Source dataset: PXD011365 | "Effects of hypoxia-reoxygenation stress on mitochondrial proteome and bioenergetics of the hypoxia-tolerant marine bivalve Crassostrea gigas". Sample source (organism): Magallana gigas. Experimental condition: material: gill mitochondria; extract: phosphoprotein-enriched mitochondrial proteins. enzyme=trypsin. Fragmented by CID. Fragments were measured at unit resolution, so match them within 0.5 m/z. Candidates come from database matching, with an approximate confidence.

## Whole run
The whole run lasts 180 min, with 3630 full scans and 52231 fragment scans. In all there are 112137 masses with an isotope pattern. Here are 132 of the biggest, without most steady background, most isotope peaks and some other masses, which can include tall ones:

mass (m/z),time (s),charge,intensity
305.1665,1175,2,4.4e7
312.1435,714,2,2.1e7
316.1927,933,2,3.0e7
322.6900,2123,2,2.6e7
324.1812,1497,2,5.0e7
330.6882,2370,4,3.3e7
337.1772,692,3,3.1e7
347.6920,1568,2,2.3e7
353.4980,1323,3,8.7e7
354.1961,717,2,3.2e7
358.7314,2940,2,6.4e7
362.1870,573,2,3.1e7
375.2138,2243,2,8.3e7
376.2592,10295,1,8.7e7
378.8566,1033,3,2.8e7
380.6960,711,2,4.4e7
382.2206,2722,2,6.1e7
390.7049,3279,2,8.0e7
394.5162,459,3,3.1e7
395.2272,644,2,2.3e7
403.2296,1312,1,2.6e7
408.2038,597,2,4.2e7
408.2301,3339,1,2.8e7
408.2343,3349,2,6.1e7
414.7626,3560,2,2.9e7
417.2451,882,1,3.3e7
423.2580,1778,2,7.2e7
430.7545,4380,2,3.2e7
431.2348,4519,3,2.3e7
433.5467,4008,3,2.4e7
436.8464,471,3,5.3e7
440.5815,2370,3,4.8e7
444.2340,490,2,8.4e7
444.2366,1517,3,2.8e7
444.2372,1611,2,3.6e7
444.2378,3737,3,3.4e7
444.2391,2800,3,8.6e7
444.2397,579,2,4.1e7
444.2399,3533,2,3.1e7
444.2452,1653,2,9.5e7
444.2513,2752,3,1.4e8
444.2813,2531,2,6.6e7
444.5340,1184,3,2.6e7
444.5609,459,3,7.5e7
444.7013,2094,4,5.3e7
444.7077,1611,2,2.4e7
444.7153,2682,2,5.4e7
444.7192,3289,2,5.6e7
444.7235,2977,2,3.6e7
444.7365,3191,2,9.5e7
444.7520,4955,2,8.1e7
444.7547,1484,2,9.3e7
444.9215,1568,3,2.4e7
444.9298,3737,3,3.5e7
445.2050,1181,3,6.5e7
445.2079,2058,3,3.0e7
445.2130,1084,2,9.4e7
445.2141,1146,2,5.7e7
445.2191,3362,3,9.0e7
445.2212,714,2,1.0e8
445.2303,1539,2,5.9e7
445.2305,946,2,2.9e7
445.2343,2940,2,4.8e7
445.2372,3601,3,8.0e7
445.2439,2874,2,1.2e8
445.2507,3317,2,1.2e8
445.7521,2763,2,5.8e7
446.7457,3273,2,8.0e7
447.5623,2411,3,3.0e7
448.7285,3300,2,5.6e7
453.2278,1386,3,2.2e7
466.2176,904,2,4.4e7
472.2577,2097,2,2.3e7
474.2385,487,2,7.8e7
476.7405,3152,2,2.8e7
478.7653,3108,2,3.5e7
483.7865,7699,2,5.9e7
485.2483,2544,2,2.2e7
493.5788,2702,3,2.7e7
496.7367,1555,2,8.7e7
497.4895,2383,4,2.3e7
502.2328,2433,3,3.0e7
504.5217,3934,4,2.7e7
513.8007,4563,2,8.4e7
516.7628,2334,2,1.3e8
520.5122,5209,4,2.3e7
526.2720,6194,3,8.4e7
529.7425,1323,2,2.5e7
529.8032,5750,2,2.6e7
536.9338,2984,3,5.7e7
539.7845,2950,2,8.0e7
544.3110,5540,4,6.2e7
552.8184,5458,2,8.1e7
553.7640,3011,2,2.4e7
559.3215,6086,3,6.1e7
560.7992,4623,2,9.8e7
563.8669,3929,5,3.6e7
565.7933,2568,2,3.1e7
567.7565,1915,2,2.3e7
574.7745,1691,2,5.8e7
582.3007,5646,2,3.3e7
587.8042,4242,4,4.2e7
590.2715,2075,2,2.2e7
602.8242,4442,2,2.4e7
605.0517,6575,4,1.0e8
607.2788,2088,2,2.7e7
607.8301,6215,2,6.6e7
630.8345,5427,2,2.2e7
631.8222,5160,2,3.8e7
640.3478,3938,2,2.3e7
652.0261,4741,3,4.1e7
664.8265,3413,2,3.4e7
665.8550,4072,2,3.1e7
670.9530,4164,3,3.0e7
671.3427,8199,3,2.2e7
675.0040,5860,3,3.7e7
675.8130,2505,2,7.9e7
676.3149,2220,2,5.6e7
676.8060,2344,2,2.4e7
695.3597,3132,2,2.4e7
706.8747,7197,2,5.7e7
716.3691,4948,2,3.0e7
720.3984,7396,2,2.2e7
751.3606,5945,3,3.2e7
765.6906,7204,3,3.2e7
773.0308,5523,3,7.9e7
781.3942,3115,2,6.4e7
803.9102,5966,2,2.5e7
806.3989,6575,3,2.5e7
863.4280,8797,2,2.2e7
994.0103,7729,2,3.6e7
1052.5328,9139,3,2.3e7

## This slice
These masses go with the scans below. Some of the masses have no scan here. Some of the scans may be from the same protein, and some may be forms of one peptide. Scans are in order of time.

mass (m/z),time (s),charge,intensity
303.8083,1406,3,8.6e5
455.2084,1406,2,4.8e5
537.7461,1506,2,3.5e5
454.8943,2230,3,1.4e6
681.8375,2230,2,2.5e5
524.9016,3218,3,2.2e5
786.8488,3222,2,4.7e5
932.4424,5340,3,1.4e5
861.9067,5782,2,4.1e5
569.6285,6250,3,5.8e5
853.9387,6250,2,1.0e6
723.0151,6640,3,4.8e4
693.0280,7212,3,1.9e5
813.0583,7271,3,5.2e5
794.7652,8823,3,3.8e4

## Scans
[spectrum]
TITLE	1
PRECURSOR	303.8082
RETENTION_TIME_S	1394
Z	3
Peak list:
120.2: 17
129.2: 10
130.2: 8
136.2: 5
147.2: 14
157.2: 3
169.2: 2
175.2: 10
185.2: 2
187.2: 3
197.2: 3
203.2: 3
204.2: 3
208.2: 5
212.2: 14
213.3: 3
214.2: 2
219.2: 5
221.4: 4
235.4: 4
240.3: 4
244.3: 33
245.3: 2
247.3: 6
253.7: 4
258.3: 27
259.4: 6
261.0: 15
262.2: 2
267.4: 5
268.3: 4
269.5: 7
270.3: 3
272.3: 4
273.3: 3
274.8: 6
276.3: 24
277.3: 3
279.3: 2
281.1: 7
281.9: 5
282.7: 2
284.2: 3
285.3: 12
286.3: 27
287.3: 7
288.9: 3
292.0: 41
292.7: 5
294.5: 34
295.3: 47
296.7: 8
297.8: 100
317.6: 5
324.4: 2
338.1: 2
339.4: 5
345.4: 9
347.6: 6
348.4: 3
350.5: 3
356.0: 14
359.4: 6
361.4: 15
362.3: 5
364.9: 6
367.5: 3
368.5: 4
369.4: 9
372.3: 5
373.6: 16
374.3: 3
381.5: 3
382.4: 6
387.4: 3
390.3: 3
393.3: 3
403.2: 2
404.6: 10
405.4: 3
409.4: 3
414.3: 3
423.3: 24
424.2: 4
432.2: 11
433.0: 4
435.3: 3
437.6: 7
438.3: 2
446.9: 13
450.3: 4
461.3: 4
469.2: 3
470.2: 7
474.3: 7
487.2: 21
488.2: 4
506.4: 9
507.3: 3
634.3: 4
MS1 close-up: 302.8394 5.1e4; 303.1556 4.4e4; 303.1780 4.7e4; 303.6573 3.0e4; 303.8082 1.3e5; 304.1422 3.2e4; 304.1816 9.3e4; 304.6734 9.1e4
Rank 1: YHADFEK
Match probability: 90%
Other candidates: nothing close
Source protein: LIM and SH3 domain protein Lasp (CGI_10024066, K1QNP7, Magallana gigas)
Ions assigned: y1 = 147.2 | y2 = 276.3 | y3 = 423.3 | y3++ = 212.2 | b3 = 372.3 | b4 = 487.2 | b4++ = 244.3 | b5 = 634.3 | y1-H2O = 129.2 | precursor-H2O+++ = 297.8 | F immonium = 120.2 | y3 M+1 = 424.2 | b4 M+1 = 488.2

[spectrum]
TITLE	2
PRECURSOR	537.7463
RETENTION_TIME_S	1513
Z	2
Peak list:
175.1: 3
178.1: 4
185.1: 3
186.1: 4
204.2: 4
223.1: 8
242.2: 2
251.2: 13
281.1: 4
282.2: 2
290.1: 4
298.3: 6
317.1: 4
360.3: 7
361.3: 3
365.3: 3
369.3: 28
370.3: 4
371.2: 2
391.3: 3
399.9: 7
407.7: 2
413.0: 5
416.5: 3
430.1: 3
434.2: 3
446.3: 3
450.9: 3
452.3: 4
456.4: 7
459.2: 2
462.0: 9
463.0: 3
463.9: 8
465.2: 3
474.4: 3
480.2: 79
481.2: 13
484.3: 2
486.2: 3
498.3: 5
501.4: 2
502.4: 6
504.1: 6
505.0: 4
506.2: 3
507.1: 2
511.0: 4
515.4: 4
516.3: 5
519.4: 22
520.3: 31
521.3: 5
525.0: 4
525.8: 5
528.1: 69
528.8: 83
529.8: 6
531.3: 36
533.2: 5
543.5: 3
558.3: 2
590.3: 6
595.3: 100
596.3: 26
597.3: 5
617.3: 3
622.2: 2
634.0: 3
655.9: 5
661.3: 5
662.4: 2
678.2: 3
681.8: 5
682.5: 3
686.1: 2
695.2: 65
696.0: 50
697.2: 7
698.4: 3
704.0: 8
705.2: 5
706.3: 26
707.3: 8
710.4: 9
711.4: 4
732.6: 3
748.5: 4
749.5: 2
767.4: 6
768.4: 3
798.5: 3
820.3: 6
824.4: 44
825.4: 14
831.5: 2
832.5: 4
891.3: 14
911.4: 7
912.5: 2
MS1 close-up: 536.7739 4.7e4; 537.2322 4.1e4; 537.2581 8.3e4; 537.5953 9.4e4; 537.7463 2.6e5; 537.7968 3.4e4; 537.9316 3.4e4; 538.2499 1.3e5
Rank 1: YSGGDPEPPR
Match probability: 99%
Other candidates: nothing close
Source protein: LIM and SH3 domain protein Lasp (CGI_10024066, K1QNP7, Magallana gigas)
Ions assigned: y1 = 175.1 | y3 = 369.3 | y4 = 498.3 | y5 = 595.3 | y6 = 710.4 | y7 = 767.4 | y8 = 824.4 | y9 = 911.4 | b2 = 251.2 | b5 = 480.2 | b7 = 706.3 | a2 = 223.1 | precursor-H2O++ = 528.8 | y3 M+1 = 370.3 | b5 M+1 = 481.2 | y5 M+1 = 596.3 | b7 M+1 = 707.3 | y6 M+1 = 711.4 | y7 M+1 = 768.4 | y8 M+1 = 825.4 | y9 M+1 = 912.5

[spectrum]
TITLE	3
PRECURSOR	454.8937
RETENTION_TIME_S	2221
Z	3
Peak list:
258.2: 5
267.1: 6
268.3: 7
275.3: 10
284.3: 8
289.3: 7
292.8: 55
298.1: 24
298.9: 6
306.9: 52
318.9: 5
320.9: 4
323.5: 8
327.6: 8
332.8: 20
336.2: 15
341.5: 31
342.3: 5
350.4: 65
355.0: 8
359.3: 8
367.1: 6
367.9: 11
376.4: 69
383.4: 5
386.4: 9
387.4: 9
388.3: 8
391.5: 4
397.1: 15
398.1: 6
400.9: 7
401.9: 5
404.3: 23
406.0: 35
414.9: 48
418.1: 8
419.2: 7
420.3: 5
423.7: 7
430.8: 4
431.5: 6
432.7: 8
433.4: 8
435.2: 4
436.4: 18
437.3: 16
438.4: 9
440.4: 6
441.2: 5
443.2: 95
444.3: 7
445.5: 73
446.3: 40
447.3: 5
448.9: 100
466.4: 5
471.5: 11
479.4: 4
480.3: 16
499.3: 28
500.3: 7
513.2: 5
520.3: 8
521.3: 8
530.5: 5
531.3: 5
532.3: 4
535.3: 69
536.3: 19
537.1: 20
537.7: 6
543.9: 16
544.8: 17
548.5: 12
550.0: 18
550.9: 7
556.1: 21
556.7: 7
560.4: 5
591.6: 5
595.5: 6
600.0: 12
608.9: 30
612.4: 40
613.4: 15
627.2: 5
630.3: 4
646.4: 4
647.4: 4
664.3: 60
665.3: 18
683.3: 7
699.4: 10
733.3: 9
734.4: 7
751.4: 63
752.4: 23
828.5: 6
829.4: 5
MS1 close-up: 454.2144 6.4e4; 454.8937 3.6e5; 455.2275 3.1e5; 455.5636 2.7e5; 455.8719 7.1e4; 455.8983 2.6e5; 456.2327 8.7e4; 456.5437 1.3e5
Rank 1: VRDQLSEMEQK
Match probability: 99%
Other candidates: nothing close
Source protein: LIM and SH3 domain protein Lasp (CGI_10024066, K1QNP7, Magallana gigas)
Ions assigned: y2 = 275.3 | y3 = 404.3 | y4 = 535.3 | y5 = 664.3 | y5++ = 332.8 | y6 = 751.4 | y6++ = 376.4 | b4 = 499.3 | b5 = 612.4 | b5++ = 306.9 | b6 = 699.4 | b6++ = 350.4 | b7 = 828.5 | b7++ = 414.9 | b8++ = 480.3 | b9++ = 544.8 | b10++ = 608.9 | precursor-H2O+++ = 448.9 | b4 M+1 = 500.3 | y4 M+1 = 536.3 | b5 M+1 = 613.4 | y5 M+1 = 665.3 | y6 M+1 = 752.4

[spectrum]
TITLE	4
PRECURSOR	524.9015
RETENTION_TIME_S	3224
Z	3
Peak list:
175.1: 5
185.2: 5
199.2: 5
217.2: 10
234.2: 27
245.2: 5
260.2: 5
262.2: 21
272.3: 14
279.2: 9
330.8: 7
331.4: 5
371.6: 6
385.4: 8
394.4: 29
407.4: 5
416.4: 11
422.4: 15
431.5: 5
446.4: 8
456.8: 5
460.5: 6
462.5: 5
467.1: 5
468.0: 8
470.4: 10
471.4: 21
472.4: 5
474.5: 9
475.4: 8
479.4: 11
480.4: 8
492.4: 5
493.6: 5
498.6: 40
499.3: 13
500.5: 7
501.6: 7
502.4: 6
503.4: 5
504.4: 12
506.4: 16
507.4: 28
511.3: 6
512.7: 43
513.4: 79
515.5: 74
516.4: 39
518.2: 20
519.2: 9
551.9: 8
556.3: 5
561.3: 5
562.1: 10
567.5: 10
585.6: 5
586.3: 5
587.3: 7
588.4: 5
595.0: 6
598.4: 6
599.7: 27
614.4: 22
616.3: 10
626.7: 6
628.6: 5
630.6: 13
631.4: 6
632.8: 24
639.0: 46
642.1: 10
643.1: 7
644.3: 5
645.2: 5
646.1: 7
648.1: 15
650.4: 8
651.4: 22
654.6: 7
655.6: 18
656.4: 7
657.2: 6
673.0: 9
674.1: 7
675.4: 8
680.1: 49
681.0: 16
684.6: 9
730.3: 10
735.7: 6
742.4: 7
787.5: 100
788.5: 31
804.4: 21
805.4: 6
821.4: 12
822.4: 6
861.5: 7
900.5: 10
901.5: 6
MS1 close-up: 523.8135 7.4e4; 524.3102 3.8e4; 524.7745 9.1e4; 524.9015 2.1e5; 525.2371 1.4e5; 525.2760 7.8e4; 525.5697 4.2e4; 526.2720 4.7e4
Rank 1: YDSSYNTQDNLPR
Match probability: 90%
Other candidates: nothing close
Source protein: Dynamin-like GTPase OPA1, mitochondrial (CGI_10012557, K1QAA1, Magallana gigas)
Ions assigned: y1 = 175.1 | y2 = 272.3 | y3 = 385.4 | y4 = 499.3 | y5 = 614.4 | y6 = 742.4 | y7++ = 422.4 | y8++ = 479.4 | y11++ = 648.1 | b2 = 279.2 | b5 = 616.3 | b6 = 730.3 | b7++ = 416.4 | b11++ = 651.4 | y11-H2O++ = 639.0

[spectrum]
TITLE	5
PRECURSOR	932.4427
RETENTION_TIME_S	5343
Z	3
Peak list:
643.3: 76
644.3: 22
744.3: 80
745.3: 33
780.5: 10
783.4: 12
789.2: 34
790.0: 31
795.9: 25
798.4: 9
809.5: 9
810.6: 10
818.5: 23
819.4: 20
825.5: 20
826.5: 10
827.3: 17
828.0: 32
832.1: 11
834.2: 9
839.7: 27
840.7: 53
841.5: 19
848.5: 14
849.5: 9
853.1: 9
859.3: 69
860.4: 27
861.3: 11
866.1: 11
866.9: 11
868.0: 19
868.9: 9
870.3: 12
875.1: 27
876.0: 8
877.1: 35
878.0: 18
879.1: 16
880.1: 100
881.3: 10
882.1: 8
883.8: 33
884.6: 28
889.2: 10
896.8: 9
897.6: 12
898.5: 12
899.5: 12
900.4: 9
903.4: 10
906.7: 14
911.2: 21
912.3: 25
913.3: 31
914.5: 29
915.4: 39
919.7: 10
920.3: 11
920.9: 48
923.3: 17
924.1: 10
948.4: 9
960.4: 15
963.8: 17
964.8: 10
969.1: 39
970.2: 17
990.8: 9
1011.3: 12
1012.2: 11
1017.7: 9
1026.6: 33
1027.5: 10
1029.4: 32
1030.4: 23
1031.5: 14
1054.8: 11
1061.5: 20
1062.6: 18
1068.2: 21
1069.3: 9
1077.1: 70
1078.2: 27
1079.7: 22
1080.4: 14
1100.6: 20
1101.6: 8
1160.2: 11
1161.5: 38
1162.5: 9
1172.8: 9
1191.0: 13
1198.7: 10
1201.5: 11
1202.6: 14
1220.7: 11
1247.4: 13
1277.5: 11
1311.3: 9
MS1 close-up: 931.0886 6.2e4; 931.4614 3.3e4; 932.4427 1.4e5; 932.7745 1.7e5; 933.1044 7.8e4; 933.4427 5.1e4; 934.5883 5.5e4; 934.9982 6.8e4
Rank 1: IPYC(pam)NVHYPTTSFTAVADTPENQR
Match probability: 60%
Other candidates: nothing close
Source protein: LIM and SH3 domain protein Lasp (CGI_10024066, K1QNP7, Magallana gigas), if the peptide is right
Ions assigned: y5 = 643.3 | y6 = 744.3 | y7 = 859.3 | y9 = 1029.4 | y10 = 1100.6 | y11 = 1201.5 | y16++ = 868.0 | b7 = 898.5 | b8 = 1061.5 | b14++ = 848.5 | b15++ = 883.8 | b17++ = 969.1 | b18++ = 1026.6 | b19++ = 1077.1 | b23++ = 1311.3 | y5 M+1 = 644.3 | y6 M+1 = 745.3 | y7 M+1 = 860.4 | y9 M+1 = 1030.4 | y10 M+1 = 1101.6

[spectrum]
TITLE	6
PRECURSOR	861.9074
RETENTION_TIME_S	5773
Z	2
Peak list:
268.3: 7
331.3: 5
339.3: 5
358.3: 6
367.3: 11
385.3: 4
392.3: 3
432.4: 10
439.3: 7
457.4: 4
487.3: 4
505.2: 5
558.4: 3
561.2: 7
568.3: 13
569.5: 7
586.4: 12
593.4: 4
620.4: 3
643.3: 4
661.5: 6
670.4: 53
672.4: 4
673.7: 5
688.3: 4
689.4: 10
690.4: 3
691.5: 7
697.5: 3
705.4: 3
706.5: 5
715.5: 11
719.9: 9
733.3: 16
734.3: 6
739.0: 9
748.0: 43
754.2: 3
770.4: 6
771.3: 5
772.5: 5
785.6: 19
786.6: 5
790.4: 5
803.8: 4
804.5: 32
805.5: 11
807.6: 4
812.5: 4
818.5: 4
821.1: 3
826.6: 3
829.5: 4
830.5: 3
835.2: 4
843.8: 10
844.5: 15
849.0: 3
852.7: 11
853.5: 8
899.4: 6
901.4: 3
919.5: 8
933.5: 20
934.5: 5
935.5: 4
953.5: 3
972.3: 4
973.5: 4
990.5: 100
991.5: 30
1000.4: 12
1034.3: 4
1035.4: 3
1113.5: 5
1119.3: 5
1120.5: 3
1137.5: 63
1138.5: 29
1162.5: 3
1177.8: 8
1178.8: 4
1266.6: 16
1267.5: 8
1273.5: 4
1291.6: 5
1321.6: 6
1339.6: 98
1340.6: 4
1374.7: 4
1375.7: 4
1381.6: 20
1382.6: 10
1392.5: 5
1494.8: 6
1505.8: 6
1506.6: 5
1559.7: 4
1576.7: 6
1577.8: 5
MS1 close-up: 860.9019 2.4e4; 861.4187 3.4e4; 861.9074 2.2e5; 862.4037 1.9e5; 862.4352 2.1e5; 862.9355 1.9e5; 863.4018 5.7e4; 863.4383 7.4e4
Rank 1: unidentified

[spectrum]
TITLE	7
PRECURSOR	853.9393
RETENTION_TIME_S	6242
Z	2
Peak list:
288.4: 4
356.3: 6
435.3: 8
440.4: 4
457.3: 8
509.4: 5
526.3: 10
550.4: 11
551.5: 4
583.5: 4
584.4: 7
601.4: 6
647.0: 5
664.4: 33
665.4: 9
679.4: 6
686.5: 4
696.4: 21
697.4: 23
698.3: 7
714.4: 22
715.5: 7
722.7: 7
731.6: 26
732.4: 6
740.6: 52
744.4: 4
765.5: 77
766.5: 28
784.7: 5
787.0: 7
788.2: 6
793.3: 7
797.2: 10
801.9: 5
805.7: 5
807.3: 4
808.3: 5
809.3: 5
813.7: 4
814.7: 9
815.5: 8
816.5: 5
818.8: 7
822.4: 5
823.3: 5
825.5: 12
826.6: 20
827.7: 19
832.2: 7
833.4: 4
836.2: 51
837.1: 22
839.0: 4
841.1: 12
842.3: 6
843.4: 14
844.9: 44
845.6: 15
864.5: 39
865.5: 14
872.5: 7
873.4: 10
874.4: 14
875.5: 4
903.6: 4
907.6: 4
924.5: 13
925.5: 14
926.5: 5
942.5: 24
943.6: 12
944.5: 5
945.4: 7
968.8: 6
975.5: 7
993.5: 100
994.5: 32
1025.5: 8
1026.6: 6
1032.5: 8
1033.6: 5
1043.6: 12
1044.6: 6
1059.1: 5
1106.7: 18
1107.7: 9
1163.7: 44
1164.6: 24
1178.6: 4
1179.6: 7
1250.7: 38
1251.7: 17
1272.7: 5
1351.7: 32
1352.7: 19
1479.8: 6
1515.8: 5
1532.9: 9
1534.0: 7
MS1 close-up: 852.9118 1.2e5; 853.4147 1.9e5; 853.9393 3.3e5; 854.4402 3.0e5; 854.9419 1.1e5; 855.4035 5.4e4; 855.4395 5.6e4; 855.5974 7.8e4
Rank 1: NLQTSGIEVTNDFIR
Match probability: 99%
Other candidates: nothing close
Source protein: Dynamin-like GTPase OPA1, mitochondrial (CGI_10012557, K1QAA1, Magallana gigas)
Ions assigned: y2 = 288.4 | y3 = 435.3 | y4 = 550.4 | y5 = 664.4 | y6 = 765.5 | y7 = 864.5 | y8 = 993.5 | y9 = 1106.7 | y10 = 1163.7 | y11 = 1250.7 | y12 = 1351.7 | y13 = 1479.8 | y13++ = 740.6 | y14++ = 797.2 | b3 = 356.3 | b4 = 457.3 | b6 = 601.4 | b7 = 714.4 | b8 = 843.4 | b9 = 942.5 | b10 = 1043.6 | b12 = 1272.7 | b14 = 1532.9 | y8-H2O = 975.5 | y13-H2O++ = 731.6 | b4-NH3 = 440.4 | b5-H2O = 526.3 | b6-H2O = 583.5 | b6-NH3 = 584.4 | b7-H2O = 696.4 | b7-NH3 = 697.4 | b8-H2O = 825.5 | b9-H2O = 924.5 | b9-NH3 = 925.5 | b10-H2O = 1025.5 | b14-NH3 = 1515.8 | a7 = 686.5 | precursor-H2O++ = 844.9 | y4 M+1 = 551.5 | y5 M+1 = 665.4 | b7-NH3 M+1 = 698.3 | b7 M+1 = 715.5 | y6 M+1 = 766.5 | y7 M+1 = 865.5 | b9-NH3 M+1 = 926.5 | b9 M+1 = 943.6 | y8 M+1 = 994.5 | b10 M+1 = 1044.6 | y9 M+1 = 1107.7 | y10 M+1 = 1164.6 | y11 M+1 = 1251.7 | y12 M+1 = 1352.7 | b14 M+1 = 1534.0

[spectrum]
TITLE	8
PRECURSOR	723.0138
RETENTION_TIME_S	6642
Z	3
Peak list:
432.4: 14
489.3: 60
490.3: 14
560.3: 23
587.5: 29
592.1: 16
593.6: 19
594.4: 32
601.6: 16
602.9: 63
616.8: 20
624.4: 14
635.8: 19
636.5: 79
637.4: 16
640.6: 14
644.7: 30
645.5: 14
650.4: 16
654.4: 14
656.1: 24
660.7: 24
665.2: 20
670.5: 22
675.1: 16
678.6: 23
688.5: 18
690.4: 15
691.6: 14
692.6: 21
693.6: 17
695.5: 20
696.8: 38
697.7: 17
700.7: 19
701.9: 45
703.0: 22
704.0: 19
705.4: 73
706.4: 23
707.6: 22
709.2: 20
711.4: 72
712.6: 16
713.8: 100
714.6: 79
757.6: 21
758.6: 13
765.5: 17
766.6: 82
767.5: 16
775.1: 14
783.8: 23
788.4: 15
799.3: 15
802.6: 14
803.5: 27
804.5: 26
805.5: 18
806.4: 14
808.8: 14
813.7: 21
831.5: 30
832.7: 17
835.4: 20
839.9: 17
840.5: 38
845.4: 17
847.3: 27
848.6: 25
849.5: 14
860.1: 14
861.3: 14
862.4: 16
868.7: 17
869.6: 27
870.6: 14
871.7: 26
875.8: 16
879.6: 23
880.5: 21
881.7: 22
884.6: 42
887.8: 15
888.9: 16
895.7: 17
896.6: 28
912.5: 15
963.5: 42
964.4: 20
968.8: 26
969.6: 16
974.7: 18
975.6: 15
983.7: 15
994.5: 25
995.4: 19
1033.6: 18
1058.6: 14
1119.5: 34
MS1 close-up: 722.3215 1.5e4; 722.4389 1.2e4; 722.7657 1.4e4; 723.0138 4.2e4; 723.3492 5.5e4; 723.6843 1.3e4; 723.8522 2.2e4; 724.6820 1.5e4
Rank 1: KPGSISDYDPLN(deam)NEFGSIGR
Match probability: 65%
Other candidates: KPGSISDYDPLNN(deam)EFGSIGR, probability 30%
Too few site-determining ions to place the modification firmly.
Source protein: LIM and SH3 domain protein Lasp (CGI_10024066, K1QNP7, Magallana gigas)
Ions assigned under the best match: y4 = 432.4 | y5 = 489.3 | y6 = 636.5 | y7 = 765.5 | y8 = 879.6 | y9 = 994.5 | y11++ = 602.9 | y14++ = 799.3 | b9 = 963.5 | b11++ = 587.5 | b12++ = 644.7 | b13++ = 701.9 | b14++ = 766.6 | b15++ = 839.9 | b16++ = 868.7 | b18++ = 968.8 | y5 M+1 = 490.3 | y6 M+1 = 637.4 | b9 M+1 = 964.4 | y9 M+1 = 995.4

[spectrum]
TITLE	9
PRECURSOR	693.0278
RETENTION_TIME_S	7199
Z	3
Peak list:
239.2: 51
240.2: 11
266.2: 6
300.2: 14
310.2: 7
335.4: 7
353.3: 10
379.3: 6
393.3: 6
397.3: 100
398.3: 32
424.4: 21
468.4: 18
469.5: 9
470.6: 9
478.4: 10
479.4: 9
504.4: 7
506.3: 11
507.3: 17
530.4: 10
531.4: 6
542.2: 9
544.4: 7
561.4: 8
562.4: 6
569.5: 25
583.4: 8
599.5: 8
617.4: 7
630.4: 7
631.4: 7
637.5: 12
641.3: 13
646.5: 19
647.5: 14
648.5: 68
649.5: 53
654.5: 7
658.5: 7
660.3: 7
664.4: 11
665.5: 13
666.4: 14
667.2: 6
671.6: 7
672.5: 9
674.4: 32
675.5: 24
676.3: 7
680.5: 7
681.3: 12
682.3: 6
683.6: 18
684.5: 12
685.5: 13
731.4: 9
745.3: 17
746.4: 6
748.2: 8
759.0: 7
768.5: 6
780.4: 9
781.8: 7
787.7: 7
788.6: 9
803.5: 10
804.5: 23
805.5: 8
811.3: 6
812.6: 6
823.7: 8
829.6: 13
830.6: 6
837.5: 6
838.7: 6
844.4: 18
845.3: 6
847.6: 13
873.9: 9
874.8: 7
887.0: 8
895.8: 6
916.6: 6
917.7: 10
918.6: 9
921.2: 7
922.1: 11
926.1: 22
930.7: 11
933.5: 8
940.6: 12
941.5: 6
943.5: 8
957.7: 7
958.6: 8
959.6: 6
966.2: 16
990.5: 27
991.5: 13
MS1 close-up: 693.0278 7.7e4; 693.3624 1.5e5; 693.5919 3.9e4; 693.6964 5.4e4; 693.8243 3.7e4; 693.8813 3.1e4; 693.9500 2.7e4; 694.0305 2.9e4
Rank 1: unidentified

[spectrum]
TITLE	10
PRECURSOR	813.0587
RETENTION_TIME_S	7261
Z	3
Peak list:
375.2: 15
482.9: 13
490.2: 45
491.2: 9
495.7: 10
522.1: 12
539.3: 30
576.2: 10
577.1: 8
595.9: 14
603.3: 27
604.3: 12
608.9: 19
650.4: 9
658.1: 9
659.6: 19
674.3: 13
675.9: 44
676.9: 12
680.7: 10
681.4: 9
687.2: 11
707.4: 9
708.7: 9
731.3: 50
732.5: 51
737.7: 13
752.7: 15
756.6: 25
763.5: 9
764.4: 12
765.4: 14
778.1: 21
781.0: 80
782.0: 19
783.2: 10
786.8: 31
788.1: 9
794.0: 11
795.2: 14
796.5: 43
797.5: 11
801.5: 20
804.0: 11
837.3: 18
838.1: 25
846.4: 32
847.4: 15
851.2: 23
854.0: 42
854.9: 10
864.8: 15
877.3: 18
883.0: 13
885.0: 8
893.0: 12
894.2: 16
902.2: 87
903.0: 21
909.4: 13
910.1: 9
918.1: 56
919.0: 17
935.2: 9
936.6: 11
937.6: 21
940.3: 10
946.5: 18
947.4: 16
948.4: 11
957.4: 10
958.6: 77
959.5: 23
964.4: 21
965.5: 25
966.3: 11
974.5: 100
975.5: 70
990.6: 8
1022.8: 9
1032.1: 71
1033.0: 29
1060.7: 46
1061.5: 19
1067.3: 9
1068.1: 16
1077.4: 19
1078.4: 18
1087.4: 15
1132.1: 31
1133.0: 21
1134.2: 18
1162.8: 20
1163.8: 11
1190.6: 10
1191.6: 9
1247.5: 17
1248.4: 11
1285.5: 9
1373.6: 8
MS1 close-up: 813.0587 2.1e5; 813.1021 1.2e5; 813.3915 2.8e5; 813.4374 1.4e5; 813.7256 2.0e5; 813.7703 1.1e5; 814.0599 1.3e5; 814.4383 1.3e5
Rank 1: GHMENPNAIILC(cam)IQDGALDAER
Match probability: 99%
Other candidates: nothing close
Source protein: Dynamin-like GTPase OPA1, mitochondrial (CGI_10012557, K1QAA1, Magallana gigas)
Ions assigned: y3 = 375.2 | y4 = 490.2 | y5 = 603.3 | y6 = 674.3 | y7 = 731.3 | y8 = 846.4 | y9 = 974.5 | y10 = 1087.4 | y11 = 1247.5 | y12++ = 680.7 | y14++ = 794.0 | y17++ = 935.2 | b9 = 964.4 | b9++ = 482.9 | b10++ = 539.3 | b11++ = 595.9 | b12++ = 675.9 | b13++ = 732.5 | b14++ = 796.5 | b15++ = 854.0 | b17++ = 918.1 | b19++ = 1032.1 | b21++ = 1132.1 | b11 or y21++ = 1190.6 | y4 M+1 = 491.2 | y5 M+1 = 604.3 | y8 M+1 = 847.4 | y9 M+1 = 975.5 | y11 M+1 = 1248.4

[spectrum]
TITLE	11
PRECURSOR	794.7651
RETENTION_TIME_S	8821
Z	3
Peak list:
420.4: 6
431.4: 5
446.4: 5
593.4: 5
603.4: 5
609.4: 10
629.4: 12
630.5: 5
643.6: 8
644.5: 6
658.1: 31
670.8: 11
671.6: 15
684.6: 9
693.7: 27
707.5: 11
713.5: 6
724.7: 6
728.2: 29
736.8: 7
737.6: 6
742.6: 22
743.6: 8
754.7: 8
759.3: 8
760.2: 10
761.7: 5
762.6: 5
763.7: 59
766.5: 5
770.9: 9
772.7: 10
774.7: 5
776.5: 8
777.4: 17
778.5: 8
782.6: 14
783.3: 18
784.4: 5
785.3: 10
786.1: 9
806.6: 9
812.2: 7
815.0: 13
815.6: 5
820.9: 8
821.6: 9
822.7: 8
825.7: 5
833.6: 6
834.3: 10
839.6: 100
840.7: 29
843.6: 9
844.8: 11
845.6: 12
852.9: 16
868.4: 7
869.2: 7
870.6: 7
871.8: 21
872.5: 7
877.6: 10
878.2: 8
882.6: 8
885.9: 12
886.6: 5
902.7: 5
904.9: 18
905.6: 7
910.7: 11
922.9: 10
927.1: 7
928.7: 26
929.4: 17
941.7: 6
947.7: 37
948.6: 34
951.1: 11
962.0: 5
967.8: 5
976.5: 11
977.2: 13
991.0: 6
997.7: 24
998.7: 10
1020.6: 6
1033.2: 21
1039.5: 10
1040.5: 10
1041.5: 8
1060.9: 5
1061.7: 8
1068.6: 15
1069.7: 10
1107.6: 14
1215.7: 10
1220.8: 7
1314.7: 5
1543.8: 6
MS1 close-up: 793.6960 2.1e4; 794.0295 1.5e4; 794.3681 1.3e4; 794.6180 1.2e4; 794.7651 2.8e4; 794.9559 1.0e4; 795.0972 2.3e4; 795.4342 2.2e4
Rank 1: AELDSLLTDEQVASAPVLVLGNK
Match probability: 99%
Other candidates: nothing close
Source protein: small monomeric GTPase (A0A8W8IAP8, Magallana gigas)
Ions assigned: y4 = 431.4 | y6 = 643.6 | y7 = 742.6 | y8 = 839.6 | y8++ = 420.4 | y9 = 910.7 | y10 = 997.7 | y11 = 1068.6 | y17++ = 877.6 | b6 = 629.4 | b8 = 843.6 | b11 = 1215.7 | b12 = 1314.7 | b12++ = 658.1 | b13++ = 693.7 | b14++ = 736.8 | b15 = 1543.8 | b15++ = 772.7 | b17++ = 870.6 | b18++ = 927.1 | b20++ = 1033.2 | b21++ = 1061.7 | b13-H2O++ = 684.6 | b14-H2O++ = 728.2 | b15-H2O++ = 763.7 | b16++ or y16++ = 820.9 | b6 M+1 = 630.5 | y7 M+1 = 743.6 | y8 M+1 = 840.7 | y10 M+1 = 998.7 | y11 M+1 = 1069.7

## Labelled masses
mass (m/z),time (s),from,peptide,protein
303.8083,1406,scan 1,YHADFEK,LIM and SH3 domain protein Lasp (K1QNP7)
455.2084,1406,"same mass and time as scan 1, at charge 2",YHADFEK,LIM and SH3 domain protein Lasp (K1QNP7)
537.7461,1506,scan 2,YSGGDPEPPR,LIM and SH3 domain protein Lasp (K1QNP7)
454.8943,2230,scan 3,VRDQLSEMEQK,LIM and SH3 domain protein Lasp (K1QNP7)
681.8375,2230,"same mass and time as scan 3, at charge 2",VRDQLSEMEQK,LIM and SH3 domain protein Lasp (K1QNP7)
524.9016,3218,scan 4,YDSSYNTQDNLPR,"Dynamin-like GTPase OPA1, mitochondrial (K1QAA1)"
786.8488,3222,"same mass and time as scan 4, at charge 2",YDSSYNTQDNLPR,"Dynamin-like GTPase OPA1, mitochondrial (K1QAA1)"
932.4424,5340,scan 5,IPYC(pam)NVHYPTTSFTAVADTPENQR (uncertain),"LIM and SH3 domain protein Lasp (K1QNP7), if the peptide is right"
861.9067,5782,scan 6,not assigned,-
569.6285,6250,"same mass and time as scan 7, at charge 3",NLQTSGIEVTNDFIR,"Dynamin-like GTPase OPA1, mitochondrial (K1QAA1)"
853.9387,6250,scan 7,NLQTSGIEVTNDFIR,"Dynamin-like GTPase OPA1, mitochondrial (K1QAA1)"
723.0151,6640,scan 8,KPGSISDYDPLN(deam)NEFGSIGR (site uncertain),LIM and SH3 domain protein Lasp (K1QNP7)
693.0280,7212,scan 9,not assigned,-
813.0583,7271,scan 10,GHMENPNAIILC(cam)IQDGALDAER,"Dynamin-like GTPase OPA1, mitochondrial (K1QAA1)"
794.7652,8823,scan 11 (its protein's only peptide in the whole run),AELDSLLTDEQVASAPVLVLGNK,small monomeric GTPase (A0A8W8IAP8) (rests on one peptide)

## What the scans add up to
- Scans 1, 2, 3 and 8: 4 peptides of LIM and SH3 domain protein Lasp (CGI_10024066, K1QNP7, Magallana gigas). These scans cover residues 191-197, 229-239 and 305-334 of its 433 residues. Scan 5 may belong here too.
- Scans 4, 7 and 10: 3 peptides of Dynamin-like GTPase OPA1, mitochondrial (CGI_10012557, K1QAA1, Magallana gigas). These scans cover residues 310-322, 456-477 and 853-867 of its 993 residues.